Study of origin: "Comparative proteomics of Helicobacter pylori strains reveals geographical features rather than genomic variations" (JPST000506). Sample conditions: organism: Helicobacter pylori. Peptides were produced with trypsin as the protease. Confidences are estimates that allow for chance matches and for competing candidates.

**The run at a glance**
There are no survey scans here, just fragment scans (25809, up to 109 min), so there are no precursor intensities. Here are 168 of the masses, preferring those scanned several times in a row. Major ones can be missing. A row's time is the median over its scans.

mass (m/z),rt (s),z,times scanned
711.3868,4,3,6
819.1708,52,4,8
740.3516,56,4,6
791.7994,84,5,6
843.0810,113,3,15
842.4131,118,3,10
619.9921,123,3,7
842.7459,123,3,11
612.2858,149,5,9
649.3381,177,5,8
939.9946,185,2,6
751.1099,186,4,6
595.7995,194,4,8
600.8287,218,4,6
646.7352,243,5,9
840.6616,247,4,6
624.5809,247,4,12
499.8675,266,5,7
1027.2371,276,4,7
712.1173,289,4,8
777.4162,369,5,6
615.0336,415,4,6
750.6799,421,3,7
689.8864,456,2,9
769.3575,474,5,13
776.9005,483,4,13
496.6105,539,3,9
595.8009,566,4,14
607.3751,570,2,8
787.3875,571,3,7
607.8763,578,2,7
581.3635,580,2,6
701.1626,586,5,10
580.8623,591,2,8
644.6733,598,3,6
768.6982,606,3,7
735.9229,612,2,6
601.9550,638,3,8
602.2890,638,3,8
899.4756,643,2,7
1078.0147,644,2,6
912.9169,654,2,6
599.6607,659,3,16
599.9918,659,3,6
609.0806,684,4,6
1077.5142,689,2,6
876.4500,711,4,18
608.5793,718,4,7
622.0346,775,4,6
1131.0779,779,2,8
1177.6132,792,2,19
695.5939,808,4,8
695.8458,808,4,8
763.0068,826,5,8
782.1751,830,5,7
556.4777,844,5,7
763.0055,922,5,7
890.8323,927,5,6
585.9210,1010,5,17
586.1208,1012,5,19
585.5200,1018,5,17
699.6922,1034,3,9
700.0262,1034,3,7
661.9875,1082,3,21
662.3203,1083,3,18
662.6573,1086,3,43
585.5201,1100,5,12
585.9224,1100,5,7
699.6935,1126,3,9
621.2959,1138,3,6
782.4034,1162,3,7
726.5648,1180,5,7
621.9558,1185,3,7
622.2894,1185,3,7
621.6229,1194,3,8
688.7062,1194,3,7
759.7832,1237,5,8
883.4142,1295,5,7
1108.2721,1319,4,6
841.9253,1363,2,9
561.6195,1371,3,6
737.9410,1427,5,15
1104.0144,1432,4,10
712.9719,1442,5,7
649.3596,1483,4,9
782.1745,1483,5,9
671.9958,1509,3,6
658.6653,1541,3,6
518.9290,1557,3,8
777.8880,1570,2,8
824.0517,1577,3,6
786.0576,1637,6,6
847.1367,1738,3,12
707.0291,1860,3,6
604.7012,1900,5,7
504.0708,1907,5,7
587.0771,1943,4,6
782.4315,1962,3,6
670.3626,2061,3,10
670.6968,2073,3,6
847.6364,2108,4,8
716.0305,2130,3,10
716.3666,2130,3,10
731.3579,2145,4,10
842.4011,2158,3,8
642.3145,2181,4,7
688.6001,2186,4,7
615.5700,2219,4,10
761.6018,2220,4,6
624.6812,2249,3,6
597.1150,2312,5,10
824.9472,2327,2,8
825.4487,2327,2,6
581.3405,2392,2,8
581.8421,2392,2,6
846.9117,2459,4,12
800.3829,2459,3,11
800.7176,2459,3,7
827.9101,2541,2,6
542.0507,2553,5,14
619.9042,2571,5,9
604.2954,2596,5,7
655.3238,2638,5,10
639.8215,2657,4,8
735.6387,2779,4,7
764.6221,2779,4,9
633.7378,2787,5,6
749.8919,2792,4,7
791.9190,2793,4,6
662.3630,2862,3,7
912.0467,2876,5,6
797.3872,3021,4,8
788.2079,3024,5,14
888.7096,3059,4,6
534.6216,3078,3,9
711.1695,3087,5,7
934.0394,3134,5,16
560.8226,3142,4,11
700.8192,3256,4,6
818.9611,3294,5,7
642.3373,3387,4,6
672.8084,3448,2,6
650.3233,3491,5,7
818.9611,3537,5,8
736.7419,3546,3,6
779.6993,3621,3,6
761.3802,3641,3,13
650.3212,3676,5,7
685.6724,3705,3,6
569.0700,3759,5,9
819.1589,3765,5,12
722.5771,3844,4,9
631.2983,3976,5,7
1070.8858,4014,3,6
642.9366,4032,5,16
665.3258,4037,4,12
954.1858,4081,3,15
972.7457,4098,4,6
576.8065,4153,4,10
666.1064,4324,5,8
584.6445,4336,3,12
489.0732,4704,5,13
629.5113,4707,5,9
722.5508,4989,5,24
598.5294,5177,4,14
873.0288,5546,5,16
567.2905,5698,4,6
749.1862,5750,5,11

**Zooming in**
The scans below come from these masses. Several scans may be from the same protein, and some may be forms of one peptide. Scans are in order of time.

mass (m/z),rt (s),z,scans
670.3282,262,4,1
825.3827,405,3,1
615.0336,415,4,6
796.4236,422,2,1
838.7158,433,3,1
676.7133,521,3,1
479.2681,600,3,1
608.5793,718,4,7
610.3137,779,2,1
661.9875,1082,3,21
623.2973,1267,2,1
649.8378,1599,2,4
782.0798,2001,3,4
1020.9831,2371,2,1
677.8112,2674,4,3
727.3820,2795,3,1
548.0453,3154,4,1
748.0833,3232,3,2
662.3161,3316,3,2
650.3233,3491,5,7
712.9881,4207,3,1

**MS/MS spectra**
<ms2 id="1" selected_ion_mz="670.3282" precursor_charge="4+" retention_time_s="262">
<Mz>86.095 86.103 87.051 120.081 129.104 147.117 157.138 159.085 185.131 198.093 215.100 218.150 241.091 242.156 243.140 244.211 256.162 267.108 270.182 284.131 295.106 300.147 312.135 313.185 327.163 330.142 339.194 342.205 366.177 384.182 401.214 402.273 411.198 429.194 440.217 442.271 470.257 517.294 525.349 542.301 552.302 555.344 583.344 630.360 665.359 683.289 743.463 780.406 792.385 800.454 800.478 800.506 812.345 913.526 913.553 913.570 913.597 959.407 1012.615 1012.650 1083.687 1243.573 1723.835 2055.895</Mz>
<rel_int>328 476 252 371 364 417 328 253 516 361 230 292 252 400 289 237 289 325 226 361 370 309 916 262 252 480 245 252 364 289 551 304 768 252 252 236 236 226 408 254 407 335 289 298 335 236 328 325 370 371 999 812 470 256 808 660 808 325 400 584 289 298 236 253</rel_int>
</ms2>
Annotated peaks:
| m/z | ion |
|---|---|
| 552.302 | y4 |
| 780.406 | y6 |
| 1243.573 | y10 |
| 1723.835 | y14 |
| 185.131 | b2 |
| 256.162 | b3 |
| 525.349 | b6 |
| 86.095 | imm. L/I |
| 120.081 | imm. F |
First choice: LAALGVVDSEITHEFNSN[+0.9840]DLEYLK [0.50]; or LAALGVVDSEITHEFN[+0.9840]SNDLEYLK [0.25]
The peaks do not settle the modification site.

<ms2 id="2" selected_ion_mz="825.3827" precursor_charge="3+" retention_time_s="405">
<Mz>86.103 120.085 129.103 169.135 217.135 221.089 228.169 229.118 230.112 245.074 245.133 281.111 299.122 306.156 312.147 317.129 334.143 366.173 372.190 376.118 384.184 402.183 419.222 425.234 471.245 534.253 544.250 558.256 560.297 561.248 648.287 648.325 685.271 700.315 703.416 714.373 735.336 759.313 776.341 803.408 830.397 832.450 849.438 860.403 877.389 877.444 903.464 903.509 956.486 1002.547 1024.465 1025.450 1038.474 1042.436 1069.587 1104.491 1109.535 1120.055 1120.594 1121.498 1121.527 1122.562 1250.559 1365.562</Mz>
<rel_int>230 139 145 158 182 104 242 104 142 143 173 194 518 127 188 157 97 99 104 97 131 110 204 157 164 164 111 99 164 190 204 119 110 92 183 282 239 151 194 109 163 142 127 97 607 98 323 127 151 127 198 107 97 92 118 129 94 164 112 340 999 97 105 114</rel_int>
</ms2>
Annotated peaks:
| m/z | ion |
|---|---|
| 419.222 | y4 |
| 534.253 | y5 |
| 648.287 | y6 |
| 776.341 | y7 |
| 877.389 | y8 |
| 1024.465 | y9 |
| 1121.527 | y10 |
| 1250.559 | y11 |
| 1365.562 | y12 |
| 735.336 | b6 |
| 129.103 | y1-H2O |
| 759.313 | y7-NH3 |
| 1104.491 | y10-NH3 |
| 384.184 | b4-H2O |
First choice: ATTQWFILM[+15.9949]DEPFTQNDGSQK as its M+1 isotope [0.90]

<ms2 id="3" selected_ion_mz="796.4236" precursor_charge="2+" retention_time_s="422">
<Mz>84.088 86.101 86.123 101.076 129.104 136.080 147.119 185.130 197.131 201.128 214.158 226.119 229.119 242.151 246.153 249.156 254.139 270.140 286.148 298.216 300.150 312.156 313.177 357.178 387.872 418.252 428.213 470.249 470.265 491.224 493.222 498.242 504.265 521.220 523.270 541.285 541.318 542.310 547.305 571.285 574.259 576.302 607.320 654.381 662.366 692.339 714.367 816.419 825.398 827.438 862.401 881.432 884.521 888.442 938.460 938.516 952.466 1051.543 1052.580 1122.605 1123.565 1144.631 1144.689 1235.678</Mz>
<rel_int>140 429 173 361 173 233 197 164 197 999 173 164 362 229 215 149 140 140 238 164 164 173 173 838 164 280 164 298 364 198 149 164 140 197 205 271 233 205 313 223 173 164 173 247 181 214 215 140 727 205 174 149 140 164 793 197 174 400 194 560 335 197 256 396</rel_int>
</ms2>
Annotated peaks:
| m/z | ion |
|---|---|
| 547.305 | y5 |
| 825.398 | y7 |
| 1122.605 | y10 |
| 1235.678 | y11 |
| 229.119 | b2 |
| 357.178 | b3 |
| 470.265 | b4 |
| 654.381 | b6 |
| 129.104 | y1-H2O |
First choice: DIQIAILYDELSAK [0.90]

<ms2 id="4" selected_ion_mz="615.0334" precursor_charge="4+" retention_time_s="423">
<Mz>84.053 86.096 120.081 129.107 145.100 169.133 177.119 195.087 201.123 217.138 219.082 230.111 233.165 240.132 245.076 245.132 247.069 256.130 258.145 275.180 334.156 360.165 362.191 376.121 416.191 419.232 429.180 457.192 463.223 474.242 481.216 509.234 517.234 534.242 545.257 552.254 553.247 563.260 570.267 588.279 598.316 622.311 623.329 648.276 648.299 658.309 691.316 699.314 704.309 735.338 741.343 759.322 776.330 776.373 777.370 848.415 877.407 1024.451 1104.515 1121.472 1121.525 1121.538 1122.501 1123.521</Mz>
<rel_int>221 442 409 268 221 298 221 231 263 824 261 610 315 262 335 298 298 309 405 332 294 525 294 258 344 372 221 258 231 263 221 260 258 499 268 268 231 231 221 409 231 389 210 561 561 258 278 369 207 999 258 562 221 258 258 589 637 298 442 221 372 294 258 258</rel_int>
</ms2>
Annotated peaks:
| m/z | ion |
|---|---|
| 419.232 | y4 |
| 534.242 | y5 |
| 648.299 | y6 |
| 877.407 | y8 |
| 1024.451 | y9 |
| 1121.525 | y10 |
| 588.279 | b5 |
| 735.338 | b6 |
| 848.415 | b7 |
| 258.145 | y2-NH3 |
| 517.234 | y5-NH3 |
| 759.322 | y7-NH3 |
| 1104.515 | y10-NH3 |
| 552.254 | y10-H2O^2 |
| 256.130 | b3-H2O |
| 570.267 | b5-H2O |
| 145.100 | a2 |
| 376.121 | int(MDE) |
| 416.191 | int(TQW) |
| 563.260 | int(TQWF) |
| 86.096 | imm. L/I |
| 120.081 | imm. F |
First choice: ATTQWFILMDEPFTQNDGSQK [0.90]

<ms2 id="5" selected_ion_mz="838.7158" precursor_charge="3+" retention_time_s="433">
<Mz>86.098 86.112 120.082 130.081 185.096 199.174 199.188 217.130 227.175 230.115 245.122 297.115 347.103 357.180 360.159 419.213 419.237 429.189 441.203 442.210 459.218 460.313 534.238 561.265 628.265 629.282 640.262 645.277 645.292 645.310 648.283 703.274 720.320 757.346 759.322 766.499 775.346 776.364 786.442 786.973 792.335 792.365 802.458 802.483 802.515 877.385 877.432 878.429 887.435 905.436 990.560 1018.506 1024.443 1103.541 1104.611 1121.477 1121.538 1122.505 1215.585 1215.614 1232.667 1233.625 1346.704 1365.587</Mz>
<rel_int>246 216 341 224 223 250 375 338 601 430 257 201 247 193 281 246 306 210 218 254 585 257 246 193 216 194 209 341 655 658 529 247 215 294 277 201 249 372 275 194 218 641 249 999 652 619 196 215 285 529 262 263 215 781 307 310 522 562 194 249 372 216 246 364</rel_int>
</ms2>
Compared with scan 4, this peptide measures about 57.02 Da heavier. Shared peaks include that scan's y10. Moved by the same mass: scan 4's b5 to 645.292, b6 to 792.365, b7 to 905.436.
Annotated peaks:
| m/z | ion |
|---|---|
| 648.283 | y6 |
| 776.364 | y7 |
| 877.385 | y8 |
| 1121.538 | y10 |
| 561.265 | y10^2 |
| 1365.587 | y12 |
| 230.115 | b2 |
| 459.218 | b4 |
| 645.292 | b5 |
| 792.365 | b6 |
| 905.436 | b7 |
| 759.322 | y7-NH3 |
| 441.203 | b4-H2O |
| 628.265 | b5-NH3 |
| 775.346 | b6-NH3 |
| 887.435 | b7-H2O |
| 360.159 | int(LMD) |
| 86.098 | imm. L/I |
| 120.082 | imm. F |
First choice: [+57.0215]-ATTQWFILMDEPFTQNDGSQK [0.65]

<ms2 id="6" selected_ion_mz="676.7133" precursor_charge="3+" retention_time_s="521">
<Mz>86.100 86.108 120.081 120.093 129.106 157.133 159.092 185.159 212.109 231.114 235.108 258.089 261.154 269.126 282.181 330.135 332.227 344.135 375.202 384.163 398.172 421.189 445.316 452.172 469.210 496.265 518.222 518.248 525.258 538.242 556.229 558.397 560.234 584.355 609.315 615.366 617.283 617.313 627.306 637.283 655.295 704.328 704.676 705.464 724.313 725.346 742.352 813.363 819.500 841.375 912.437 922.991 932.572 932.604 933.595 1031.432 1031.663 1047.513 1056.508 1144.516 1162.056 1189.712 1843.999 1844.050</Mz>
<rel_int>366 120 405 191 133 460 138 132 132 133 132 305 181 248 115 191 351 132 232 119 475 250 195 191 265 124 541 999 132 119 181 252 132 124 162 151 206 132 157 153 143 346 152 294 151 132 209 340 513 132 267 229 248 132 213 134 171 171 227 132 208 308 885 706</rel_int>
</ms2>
Annotated peaks:
| m/z | ion |
|---|---|
| 332.227 | y2 |
| 445.316 | y3 |
| 558.397 | y4 |
| 705.464 | y5 |
| 819.500 | y6 |
| 932.604 | y7 |
| 1031.663 | y8 |
| 1189.712 | y10 |
| 1844.050 | y17 |
| 282.181 | b3 |
| 157.133 | a2 |
| 269.126 | int(PGN) |
| 375.202 | int(LNF) |
| 120.081 | imm. F |
First choice: AIPGNEASVSAVLNFLIK[+57.0215]K [0.70]

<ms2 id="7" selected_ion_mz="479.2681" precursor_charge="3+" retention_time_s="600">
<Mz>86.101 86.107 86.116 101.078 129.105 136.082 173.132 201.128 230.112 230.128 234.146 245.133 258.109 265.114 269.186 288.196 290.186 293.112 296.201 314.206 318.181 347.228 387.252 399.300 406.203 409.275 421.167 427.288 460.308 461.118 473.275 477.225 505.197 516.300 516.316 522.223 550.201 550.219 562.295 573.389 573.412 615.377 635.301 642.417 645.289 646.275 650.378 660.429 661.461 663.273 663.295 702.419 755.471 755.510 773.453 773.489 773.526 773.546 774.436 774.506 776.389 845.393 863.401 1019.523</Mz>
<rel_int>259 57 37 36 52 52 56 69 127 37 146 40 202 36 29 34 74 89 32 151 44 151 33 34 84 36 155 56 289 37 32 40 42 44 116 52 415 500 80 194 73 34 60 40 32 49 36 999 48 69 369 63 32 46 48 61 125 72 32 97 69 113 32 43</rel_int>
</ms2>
Annotated peaks:
| m/z | ion |
|---|---|
| 234.146 | y2 |
| 347.228 | y3 |
| 460.308 | y4 |
| 573.389 | y5 |
| 660.429 | y6 |
| 773.526 | y7 |
| 258.109 | b2 |
| 421.167 | b3 |
| 550.219 | b4 |
| 663.295 | b5 |
| 776.389 | b6 |
| 863.401 | b7 |
| 642.417 | y6-H2O |
| 755.510 | y7-H2O |
| 645.289 | b5-H2O |
| 845.393 | b7-H2O |
| 230.112 | a2 |
| 522.223 | a4 |
| 635.301 | a5 |
| 473.275 | p-H2O^3 |
| 293.112 | int(EY) |
| 314.206 | int(ILS) |
| 427.288 | int(ILSL) |
First choice: [+57.0215]-AEYEILSLLISK [0.70]

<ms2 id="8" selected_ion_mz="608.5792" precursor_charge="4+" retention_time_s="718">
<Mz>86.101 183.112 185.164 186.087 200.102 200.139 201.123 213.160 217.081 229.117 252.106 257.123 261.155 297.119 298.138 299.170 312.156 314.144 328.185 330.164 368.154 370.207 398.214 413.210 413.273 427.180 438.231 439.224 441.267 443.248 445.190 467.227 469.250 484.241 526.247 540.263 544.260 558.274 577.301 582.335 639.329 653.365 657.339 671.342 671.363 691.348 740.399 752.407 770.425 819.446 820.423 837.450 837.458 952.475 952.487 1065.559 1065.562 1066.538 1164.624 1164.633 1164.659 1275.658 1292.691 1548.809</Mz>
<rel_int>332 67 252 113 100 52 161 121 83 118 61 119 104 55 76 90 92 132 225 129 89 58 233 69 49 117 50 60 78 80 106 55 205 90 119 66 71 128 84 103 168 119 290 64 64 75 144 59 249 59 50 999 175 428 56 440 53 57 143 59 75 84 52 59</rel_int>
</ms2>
Annotated peaks:
| m/z | ion |
|---|---|
| 261.155 | y2 |
| 398.214 | y3 |
| 469.250 | y4 |
| 582.335 | y5 |
| 653.365 | y6 |
| 740.399 | y7 |
| 837.458 | y8 |
| 952.487 | y9 |
| 1065.562 | y10 |
| 1164.633 | y11 |
| 1292.691 | y12 |
| 1548.809 | y15 |
| 213.160 | b2 |
| 328.185 | b3 |
| 441.267 | b4 |
| 657.339 | b6 |
| 770.425 | b7 |
| 819.446 | y8-H2O |
| 820.423 | y8-NH3 |
| 1275.658 | y12-NH3 |
| 639.329 | b6-H2O |
| 752.407 | b7-H2O |
| 185.164 | a2 |
| 413.273 | a4 |
| 257.123 | int(ANA) |
| 299.170 | int(IAN) |
| 312.156 | int(LSE-H2O) |
| 314.144 | int(NAQ) |
| 330.164 | int(LSE) |
| 370.207 | int(IANA) |
| 413.210 | int(NAQV) |
| 443.248 | int(LSEI) |
| 445.190 | int(DLSE) |
First choice: IVDLSEIIANAQVIDPSALAHNK [0.99]

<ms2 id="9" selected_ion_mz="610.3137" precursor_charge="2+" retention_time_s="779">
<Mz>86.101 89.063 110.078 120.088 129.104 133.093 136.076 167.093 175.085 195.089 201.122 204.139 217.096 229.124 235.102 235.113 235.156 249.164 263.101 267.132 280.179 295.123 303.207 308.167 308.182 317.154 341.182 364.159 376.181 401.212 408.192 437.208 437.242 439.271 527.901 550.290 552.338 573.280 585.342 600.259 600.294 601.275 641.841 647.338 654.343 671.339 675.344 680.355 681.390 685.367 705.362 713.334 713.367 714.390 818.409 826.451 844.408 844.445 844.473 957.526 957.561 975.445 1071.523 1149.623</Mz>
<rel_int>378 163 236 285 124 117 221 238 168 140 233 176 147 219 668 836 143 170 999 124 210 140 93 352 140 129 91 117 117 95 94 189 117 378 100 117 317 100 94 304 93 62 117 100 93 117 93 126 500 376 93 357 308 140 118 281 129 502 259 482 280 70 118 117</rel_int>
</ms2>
Annotated peaks:
| m/z | ion |
|---|---|
| 552.338 | y4 |
| 681.390 | y5 |
| 844.445 | y6 |
| 957.526 | y7 |
| 263.101 | b2 |
| 376.181 | b3 |
| 975.445 | b7 |
| 235.102 | a2 |
| 437.208 | int(ELH[+57.0215]) |
| 550.290 | int(ELH[+57.0215]I) |
| 136.076 | imm. Y |
First choice: DFLYELH[+57.0215]II [0.70]

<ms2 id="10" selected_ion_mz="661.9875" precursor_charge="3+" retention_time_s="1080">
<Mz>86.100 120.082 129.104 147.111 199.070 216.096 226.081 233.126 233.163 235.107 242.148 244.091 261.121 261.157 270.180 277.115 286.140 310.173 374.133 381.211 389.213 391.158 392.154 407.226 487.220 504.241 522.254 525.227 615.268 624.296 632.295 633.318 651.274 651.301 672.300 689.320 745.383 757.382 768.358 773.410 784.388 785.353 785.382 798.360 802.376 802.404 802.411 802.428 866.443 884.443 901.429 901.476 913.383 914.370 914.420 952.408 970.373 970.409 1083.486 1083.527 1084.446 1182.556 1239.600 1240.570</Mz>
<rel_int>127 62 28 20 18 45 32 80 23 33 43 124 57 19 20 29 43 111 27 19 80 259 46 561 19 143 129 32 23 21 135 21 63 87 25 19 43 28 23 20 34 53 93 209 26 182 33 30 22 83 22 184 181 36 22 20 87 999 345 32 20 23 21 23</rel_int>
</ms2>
Annotated peaks:
| m/z | ion |
|---|---|
| 147.111 | y1 |
| 310.173 | y2 |
| 407.226 | y3 |
| 522.254 | y4 |
| 651.301 | y5 |
| 798.360 | y6 |
| 913.383 | y7 |
| 970.409 | y8 |
| 1083.486 | y9 |
| 1182.556 | y10 |
| 1239.600 | y11 |
| 244.091 | b2 |
| 391.158 | b3 |
| 504.241 | b4 |
| 632.295 | b5 |
| 745.383 | b6 |
| 802.411 | b7 |
| 901.476 | b8 |
| 389.213 | y3-H2O |
| 952.408 | y8-H2O |
| 226.081 | b2-H2O |
| 374.133 | b3-NH3 |
| 487.220 | b4-NH3 |
| 615.268 | b5-NH3 |
| 784.388 | b7-H2O |
| 785.382 | b7-NH3 |
| 884.443 | b8-NH3 |
| 216.096 | a2 |
| 233.126 | int(PY-CO) |
| 233.163 | int(FL-CO) |
| 242.148 | int(LQ) |
| 261.121 | int(PY) |
| 261.157 | int(FL) |
| 270.180 | int(LGV) |
| 277.115 | int(EF) |
| 286.140 | int(LGD) |
| 120.082 | imm. F |
First choice: NEFLQLGVLGDFEDPYK [0.99]

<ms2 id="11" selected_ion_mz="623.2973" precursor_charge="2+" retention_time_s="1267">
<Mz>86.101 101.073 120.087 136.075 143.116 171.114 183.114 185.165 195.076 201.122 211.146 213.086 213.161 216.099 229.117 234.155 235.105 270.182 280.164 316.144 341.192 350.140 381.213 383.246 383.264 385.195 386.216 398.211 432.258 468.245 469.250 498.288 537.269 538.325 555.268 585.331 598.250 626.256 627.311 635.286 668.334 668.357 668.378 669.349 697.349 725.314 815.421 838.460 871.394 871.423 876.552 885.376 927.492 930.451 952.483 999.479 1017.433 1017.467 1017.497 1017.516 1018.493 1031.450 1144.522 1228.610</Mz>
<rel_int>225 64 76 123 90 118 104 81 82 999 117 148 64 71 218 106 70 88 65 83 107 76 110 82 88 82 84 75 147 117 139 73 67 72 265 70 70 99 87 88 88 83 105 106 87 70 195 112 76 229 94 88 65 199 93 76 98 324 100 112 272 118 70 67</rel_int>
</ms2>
Annotated peaks:
| m/z | ion |
|---|---|
| 381.213 | y3 |
| 468.245 | y4 |
| 555.268 | y5 |
| 668.357 | y6 |
| 815.421 | y7 |
| 930.451 | y8 |
| 1017.497 | y9 |
| 229.117 | b2 |
| 316.144 | b3 |
| 537.269 | y5-H2O |
| 999.479 | y9-H2O |
| 201.122 | a2 |
First choice: DLSDFLSSFSK [0.99]

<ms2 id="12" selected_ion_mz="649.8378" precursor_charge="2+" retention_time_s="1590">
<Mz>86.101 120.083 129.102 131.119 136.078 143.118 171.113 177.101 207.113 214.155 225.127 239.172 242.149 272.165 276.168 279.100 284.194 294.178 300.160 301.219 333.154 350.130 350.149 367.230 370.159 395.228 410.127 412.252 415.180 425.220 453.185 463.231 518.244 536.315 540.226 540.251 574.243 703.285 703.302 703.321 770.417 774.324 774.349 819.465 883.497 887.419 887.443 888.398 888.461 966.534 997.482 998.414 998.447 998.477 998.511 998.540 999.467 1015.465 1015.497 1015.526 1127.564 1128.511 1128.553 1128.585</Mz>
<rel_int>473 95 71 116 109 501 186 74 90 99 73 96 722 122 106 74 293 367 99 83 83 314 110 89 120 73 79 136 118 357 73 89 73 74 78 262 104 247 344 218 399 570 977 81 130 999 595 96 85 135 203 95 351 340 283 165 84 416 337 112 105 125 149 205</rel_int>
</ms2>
Annotated peaks:
| m/z | ion |
|---|---|
| 294.178 | y2 |
| 425.220 | y3 |
| 540.251 | y4 |
| 703.321 | y5 |
| 774.349 | y6 |
| 887.443 | y7 |
| 1015.497 | y8 |
| 1128.585 | y9 |
| 171.113 | b2 |
| 284.194 | b3 |
| 412.252 | b4 |
| 129.102 | y1-H2O |
| 997.482 | y8-H2O |
| 998.477 | y8-NH3 |
| 395.228 | b4-NH3 |
| 143.118 | a2 |
| 120.083 | imm. F |
| 136.078 | imm. Y |
First choice: GIIQIAYDMFK [0.99]

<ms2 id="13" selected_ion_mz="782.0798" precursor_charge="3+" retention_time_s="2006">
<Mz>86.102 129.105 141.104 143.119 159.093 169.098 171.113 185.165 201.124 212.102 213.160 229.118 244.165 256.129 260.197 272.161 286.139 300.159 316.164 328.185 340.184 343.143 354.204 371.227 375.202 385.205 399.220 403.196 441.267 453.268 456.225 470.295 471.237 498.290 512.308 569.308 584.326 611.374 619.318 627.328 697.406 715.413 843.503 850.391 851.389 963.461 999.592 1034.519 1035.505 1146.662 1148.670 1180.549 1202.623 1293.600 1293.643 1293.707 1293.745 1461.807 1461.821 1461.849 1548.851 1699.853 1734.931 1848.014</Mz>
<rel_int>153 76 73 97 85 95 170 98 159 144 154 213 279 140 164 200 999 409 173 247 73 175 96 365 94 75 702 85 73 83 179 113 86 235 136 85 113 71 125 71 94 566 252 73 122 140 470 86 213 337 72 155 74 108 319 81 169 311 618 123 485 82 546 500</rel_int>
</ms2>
Annotated peaks:
| m/z | ion |
|---|---|
| 260.197 | y2 |
| 1034.519 | y8 |
| 213.160 | b2 |
| 328.185 | b3 |
| 1293.707 | b12-NH3 |
| 185.165 | a2 |
First choice: VLDELTLARADLEM[+57.0215]QIESLK [0.20]; or VLDELTLARADLE[+57.0215]MQIESLK [0.05]; or VLDELTLARADLEMQIE[+57.0215]SLK [0.05]
The peaks do not settle the modification site.

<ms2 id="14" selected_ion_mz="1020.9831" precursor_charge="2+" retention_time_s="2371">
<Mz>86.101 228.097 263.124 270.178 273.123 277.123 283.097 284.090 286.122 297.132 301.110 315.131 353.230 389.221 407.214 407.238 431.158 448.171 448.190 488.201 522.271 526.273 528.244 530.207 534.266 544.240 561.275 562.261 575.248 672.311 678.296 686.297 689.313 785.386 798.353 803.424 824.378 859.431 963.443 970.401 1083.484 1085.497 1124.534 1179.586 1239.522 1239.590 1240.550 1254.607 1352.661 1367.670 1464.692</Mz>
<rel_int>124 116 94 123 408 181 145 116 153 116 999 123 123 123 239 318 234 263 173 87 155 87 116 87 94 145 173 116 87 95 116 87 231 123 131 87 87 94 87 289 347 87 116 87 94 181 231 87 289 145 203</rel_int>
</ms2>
Against scan 10, this peptide measures about 57.01 Da heavier. The peaks in common include that scan's y6, y8, y9 and y11. Moved by the same mass: scan 10's b2 to 301.110, b5 to 689.313, b7 to 859.431.
Annotated peaks:
| m/z | ion |
|---|---|
| 798.353 | y6 |
| 970.401 | y8 |
| 1083.484 | y9 |
| 1239.590 | y11 |
| 1352.661 | y12 |
| 301.110 | b2 |
| 448.190 | b3 |
| 561.275 | b4 |
| 689.313 | b5 |
| 859.431 | b7 |
| 283.097 | b2-H2O |
| 284.090 | b2-NH3 |
| 431.158 | b3-NH3 |
| 544.240 | b4-NH3 |
| 672.311 | b5-NH3 |
| 785.386 | b6-NH3 |
| 273.123 | a2 |
| 270.178 | int(LGV) |
First choice: [+57.0215]-NEFLQLGVLGDFEDPYK [0.55]; or NE[+57.0215]FLQLGVLGDFEDPYK [0.15]
The peaks do not settle the modification site.

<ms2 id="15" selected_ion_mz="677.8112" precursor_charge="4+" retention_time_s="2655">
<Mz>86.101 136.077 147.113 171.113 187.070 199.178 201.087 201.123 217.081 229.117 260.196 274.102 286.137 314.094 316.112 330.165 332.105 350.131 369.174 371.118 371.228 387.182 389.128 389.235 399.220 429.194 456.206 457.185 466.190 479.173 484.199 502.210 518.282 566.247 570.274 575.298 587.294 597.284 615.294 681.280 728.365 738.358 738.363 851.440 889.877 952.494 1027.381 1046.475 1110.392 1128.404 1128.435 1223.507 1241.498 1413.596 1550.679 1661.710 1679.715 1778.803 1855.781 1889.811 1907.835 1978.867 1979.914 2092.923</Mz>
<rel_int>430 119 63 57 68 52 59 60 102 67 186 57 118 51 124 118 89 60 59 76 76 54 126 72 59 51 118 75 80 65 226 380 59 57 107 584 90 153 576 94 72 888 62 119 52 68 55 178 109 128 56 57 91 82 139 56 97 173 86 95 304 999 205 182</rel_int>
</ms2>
Annotated peaks: none
First choice: no reliable match

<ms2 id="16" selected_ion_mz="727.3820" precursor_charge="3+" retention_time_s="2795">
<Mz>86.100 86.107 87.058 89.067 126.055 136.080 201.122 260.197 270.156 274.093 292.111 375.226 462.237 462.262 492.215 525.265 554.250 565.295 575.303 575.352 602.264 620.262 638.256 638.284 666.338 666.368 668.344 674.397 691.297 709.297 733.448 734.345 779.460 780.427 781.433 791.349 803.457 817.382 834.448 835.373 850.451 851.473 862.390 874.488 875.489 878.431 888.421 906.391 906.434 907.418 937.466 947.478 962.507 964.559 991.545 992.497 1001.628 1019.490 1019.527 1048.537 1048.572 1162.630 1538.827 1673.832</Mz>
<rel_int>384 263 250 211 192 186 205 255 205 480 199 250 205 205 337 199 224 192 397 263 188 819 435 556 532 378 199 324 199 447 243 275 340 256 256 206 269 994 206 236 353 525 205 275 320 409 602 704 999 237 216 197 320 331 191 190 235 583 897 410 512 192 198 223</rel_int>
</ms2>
Annotated peaks:
| m/z | ion |
|---|---|
| 260.197 | y2 |
| 375.226 | y3 |
| 462.262 | y4 |
| 674.397 | y6 |
| 803.457 | y7 |
| 874.488 | y8 |
| 1048.537 | y10 |
| 492.215 | b3 |
| 734.345 | b5 |
| 906.434 | b7 |
| 1019.527 | b8 |
| 817.382 | b6-H2O |
| 888.421 | b7-H2O |
First choice: [+57.0215]-RYDELTALLSSAEVISDIK [0.55]; or RYD[+57.0215]ELTALLSSAEVISDIK [0.15]
The peaks do not settle the modification site.

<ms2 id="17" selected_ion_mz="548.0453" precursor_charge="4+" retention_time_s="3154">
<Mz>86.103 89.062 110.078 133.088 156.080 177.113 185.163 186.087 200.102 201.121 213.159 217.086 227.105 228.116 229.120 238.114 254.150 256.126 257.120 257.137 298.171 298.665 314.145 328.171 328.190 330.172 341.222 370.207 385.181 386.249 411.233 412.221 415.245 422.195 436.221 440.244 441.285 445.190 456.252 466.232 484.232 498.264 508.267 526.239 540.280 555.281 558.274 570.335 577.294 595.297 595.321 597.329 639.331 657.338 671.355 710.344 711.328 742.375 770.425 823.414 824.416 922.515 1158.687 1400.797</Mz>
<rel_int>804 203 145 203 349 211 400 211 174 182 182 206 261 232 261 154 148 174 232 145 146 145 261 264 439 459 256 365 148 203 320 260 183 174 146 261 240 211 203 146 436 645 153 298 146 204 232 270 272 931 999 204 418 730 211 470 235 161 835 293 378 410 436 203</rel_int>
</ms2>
Relative to scan 8, this peptide measures about 242.14 Da lighter. Recurring here: scan 8's b2, b3, b6 and b7. Shifted by that mass: that scan's y6 to 411.233 (y4 here), y7 to 498.264 (y5 here), y8 to 595.321 (y6 here), y9 to 710.344 (y7 here), y11 to 922.515 (y9 here).
Annotated peaks:
| m/z | ion |
|---|---|
| 411.233 | y4 |
| 498.264 | y5 |
| 595.321 | y6 |
| 710.344 | y7 |
| 412.221 | y8^2 |
| 922.515 | y9 |
| 213.159 | b2 |
| 328.190 | b3 |
| 657.338 | b6 |
| 770.425 | b7 |
| 639.331 | b6-H2O |
| 185.163 | a2 |
| 256.126 | int(PSA) |
| 314.145 | int(NAQ) |
| 370.207 | int(IANA) |
| 385.181 | int(ANAQ) |
| 445.190 | int(DLSE) |
First choice: IVDLSEIIANAQVIDPSALAH [0.99]

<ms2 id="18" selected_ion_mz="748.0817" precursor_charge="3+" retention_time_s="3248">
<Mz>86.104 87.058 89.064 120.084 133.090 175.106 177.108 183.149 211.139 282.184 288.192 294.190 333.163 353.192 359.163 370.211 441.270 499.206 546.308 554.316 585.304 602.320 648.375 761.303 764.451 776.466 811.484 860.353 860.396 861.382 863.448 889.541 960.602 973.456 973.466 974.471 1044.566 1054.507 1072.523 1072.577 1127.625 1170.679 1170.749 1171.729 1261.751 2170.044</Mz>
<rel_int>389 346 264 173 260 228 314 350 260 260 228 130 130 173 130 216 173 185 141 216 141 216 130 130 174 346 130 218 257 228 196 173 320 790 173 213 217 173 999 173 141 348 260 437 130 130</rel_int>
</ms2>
Annotated peaks:
| m/z | ion |
|---|---|
| 776.466 | y6 |
| 889.541 | y7 |
| 960.602 | y8 |
| 860.396 | b7 |
| 973.466 | b8 |
| 1072.523 | b9 |
| 585.304 | b10^2 |
| 370.211 | int(LQQ) |
| 974.471 | b8 isotope |
First choice: WSERDSVLVPLALQQILFK [0.90]

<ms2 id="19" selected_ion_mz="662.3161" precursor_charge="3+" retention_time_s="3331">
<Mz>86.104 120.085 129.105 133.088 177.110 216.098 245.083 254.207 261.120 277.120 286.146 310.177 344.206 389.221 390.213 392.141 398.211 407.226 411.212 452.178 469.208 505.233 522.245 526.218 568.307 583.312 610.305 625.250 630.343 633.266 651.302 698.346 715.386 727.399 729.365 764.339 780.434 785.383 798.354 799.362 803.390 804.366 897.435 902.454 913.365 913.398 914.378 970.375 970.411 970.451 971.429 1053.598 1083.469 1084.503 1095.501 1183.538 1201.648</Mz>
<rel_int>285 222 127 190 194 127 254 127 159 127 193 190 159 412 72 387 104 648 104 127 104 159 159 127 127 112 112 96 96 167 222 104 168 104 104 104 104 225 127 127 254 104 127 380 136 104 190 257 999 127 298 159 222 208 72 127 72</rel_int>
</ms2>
Compared with scan 10, the neutral mass is about 0.99 Da heavier. Shared peaks include scan 10's y2, y3, y5, y6, y7 and y8. Shifted by that mass: that scan's b3 to 392.141, b4 to 505.233, b7 to 803.390, b8 to 902.454.
Annotated peaks:
| m/z | ion |
|---|---|
| 310.177 | y2 |
| 407.226 | y3 |
| 651.302 | y5 |
| 798.354 | y6 |
| 913.398 | y7 |
| 970.411 | y8 |
| 392.141 | b3 |
| 505.233 | b4 |
| 803.390 | b7 |
| 902.454 | b8 |
| 785.383 | b7-H2O |
| 799.362 | y6 isotope |
First choice: N[+0.9840]EFLQLGVLGDFEDPYK [0.98]

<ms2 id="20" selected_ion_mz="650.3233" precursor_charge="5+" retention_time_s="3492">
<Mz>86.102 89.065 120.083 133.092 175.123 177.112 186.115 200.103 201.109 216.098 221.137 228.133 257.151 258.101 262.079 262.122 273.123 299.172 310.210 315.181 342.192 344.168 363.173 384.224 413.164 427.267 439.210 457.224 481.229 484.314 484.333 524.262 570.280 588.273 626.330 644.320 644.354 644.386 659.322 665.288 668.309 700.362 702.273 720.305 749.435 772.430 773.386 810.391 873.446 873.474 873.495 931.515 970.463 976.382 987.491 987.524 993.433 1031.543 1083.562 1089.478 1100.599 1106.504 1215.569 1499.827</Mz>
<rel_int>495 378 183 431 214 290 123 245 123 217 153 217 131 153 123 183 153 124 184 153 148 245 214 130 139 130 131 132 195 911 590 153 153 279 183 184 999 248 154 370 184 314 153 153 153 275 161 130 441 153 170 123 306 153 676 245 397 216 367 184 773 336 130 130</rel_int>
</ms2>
Annotated peaks: none
First choice: no peptide assigned

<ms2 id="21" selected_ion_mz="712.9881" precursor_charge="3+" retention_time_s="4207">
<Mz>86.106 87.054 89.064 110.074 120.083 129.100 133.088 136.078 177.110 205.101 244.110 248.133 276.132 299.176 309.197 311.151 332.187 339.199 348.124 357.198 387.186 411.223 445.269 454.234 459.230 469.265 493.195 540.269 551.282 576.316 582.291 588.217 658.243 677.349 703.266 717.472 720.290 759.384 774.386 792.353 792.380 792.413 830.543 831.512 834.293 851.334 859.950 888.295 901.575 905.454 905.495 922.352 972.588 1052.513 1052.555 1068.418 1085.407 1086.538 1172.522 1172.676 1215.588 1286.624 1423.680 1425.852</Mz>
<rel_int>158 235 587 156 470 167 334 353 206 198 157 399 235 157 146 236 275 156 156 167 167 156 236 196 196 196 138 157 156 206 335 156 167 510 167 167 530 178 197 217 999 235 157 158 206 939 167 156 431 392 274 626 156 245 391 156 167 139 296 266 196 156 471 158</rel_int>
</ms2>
Annotated peaks:
| m/z | ion |
|---|---|
| 332.187 | y3 |
| 445.269 | y4 |
| 576.316 | y5 |
| 677.349 | y6 |
| 792.380 | y7 |
| 905.454 | y8 |
| 1052.555 | y9 |
| 1215.588 | y10 |
| 1286.624 | y11 |
| 276.132 | b2 |
| 720.290 | b6 |
| 851.334 | b7 |
| 922.352 | b8 |
| 1085.407 | b9 |
| 129.100 | y1-H2O |
| 774.386 | y7-H2O |
| 703.266 | b6-NH3 |
| 834.293 | b7-NH3 |
| 1068.418 | b9-NH3 |
| 248.133 | a2 |
| 87.054 | imm. N |
| 120.083 | imm. F |
| 136.078 | imm. Y |
First choice: [+57.0215]-AFNSENMAYFIDTMLGQK [0.55]

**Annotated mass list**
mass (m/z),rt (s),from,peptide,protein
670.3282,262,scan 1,LAALGVVDSEITHEFNSN[+0.9840]DLEYLK (uncertain),"a variant or close relative of ileS, if the peptide is right"
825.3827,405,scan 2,ATTQWFILM[+15.9949]DEPFTQNDGSQK as its M+1 isotope,a variant or close relative of ileS
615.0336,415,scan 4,ATTQWFILMDEPFTQNDGSQK,a variant or close relative of ileS
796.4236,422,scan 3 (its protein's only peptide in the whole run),DIQIAILYDELSAK,DUF904 domain-containing protein (A0A3N5C890) (rests on one peptide)
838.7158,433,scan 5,[+57.0215]-ATTQWFILMDEPFTQNDGSQK (uncertain),"a variant or close relative of ileS, if the peptide is right"
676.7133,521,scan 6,AIPGNEASVSAVLNFLIK[+57.0215]K (uncertain),"rnj, if the peptide is right"
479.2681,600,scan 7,[+57.0215]-AEYEILSLLISK (uncertain),"arsR, if the peptide is right"
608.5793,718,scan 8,IVDLSEIIANAQVIDPSALAHNK,greA
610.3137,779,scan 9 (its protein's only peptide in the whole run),DFLYELH[+57.0215]II (uncertain),"HP0268 domain-containing protein (A0A024C420), if the peptide is right (rests on one peptide)"
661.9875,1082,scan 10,NEFLQLGVLGDFEDPYK,ileS
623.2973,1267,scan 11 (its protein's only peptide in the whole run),DLSDFLSSFSK,rsmH (rests on one peptide)
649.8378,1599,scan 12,GIIQIAYDMFK,uvrA
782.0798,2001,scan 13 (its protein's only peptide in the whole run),VLDELTLARADLEM[+57.0215]QIESLK (only a guess),"KRT14 of Homo sapiens (or a close relative), a contaminant, if the peptide is right (rests on one peptide)"
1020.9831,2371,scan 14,[+57.0215]-NEFLQLGVLGDFEDPYK (uncertain),"ileS, if the peptide is right"
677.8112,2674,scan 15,unlabelled,-
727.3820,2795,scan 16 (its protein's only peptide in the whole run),[+57.0215]-RYDELTALLSSAEVISDIK (uncertain),"a variant or close relative of prfA, if the peptide is right (rests on one peptide)"
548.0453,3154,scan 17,IVDLSEIIANAQVIDPSALAH,greA
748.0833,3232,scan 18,WSERDSVLVPLALQQILFK,folK
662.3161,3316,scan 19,N[+0.9840]EFLQLGVLGDFEDPYK,ileS
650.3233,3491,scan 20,unlabelled,-
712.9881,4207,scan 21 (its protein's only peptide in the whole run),[+57.0215]-AFNSENMAYFIDTMLGQK (uncertain),"SH3 domain-containing protein (A0AAE7TRY4), if the peptide is right (rests on one peptide)"

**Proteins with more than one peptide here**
- Scans 2, 4, 10 and 19: 2 peptides of Isoleucine--tRNA ligase (ileS, P56456) or of its close relatives. Scans 1, 5 and 14 may belong here too.
- Scans 8 and 17: 2 peptides of Transcription elongation factor GreA (greA, A0AAE7DTQ2). These scans cover residues 62-84 of its 164 residues.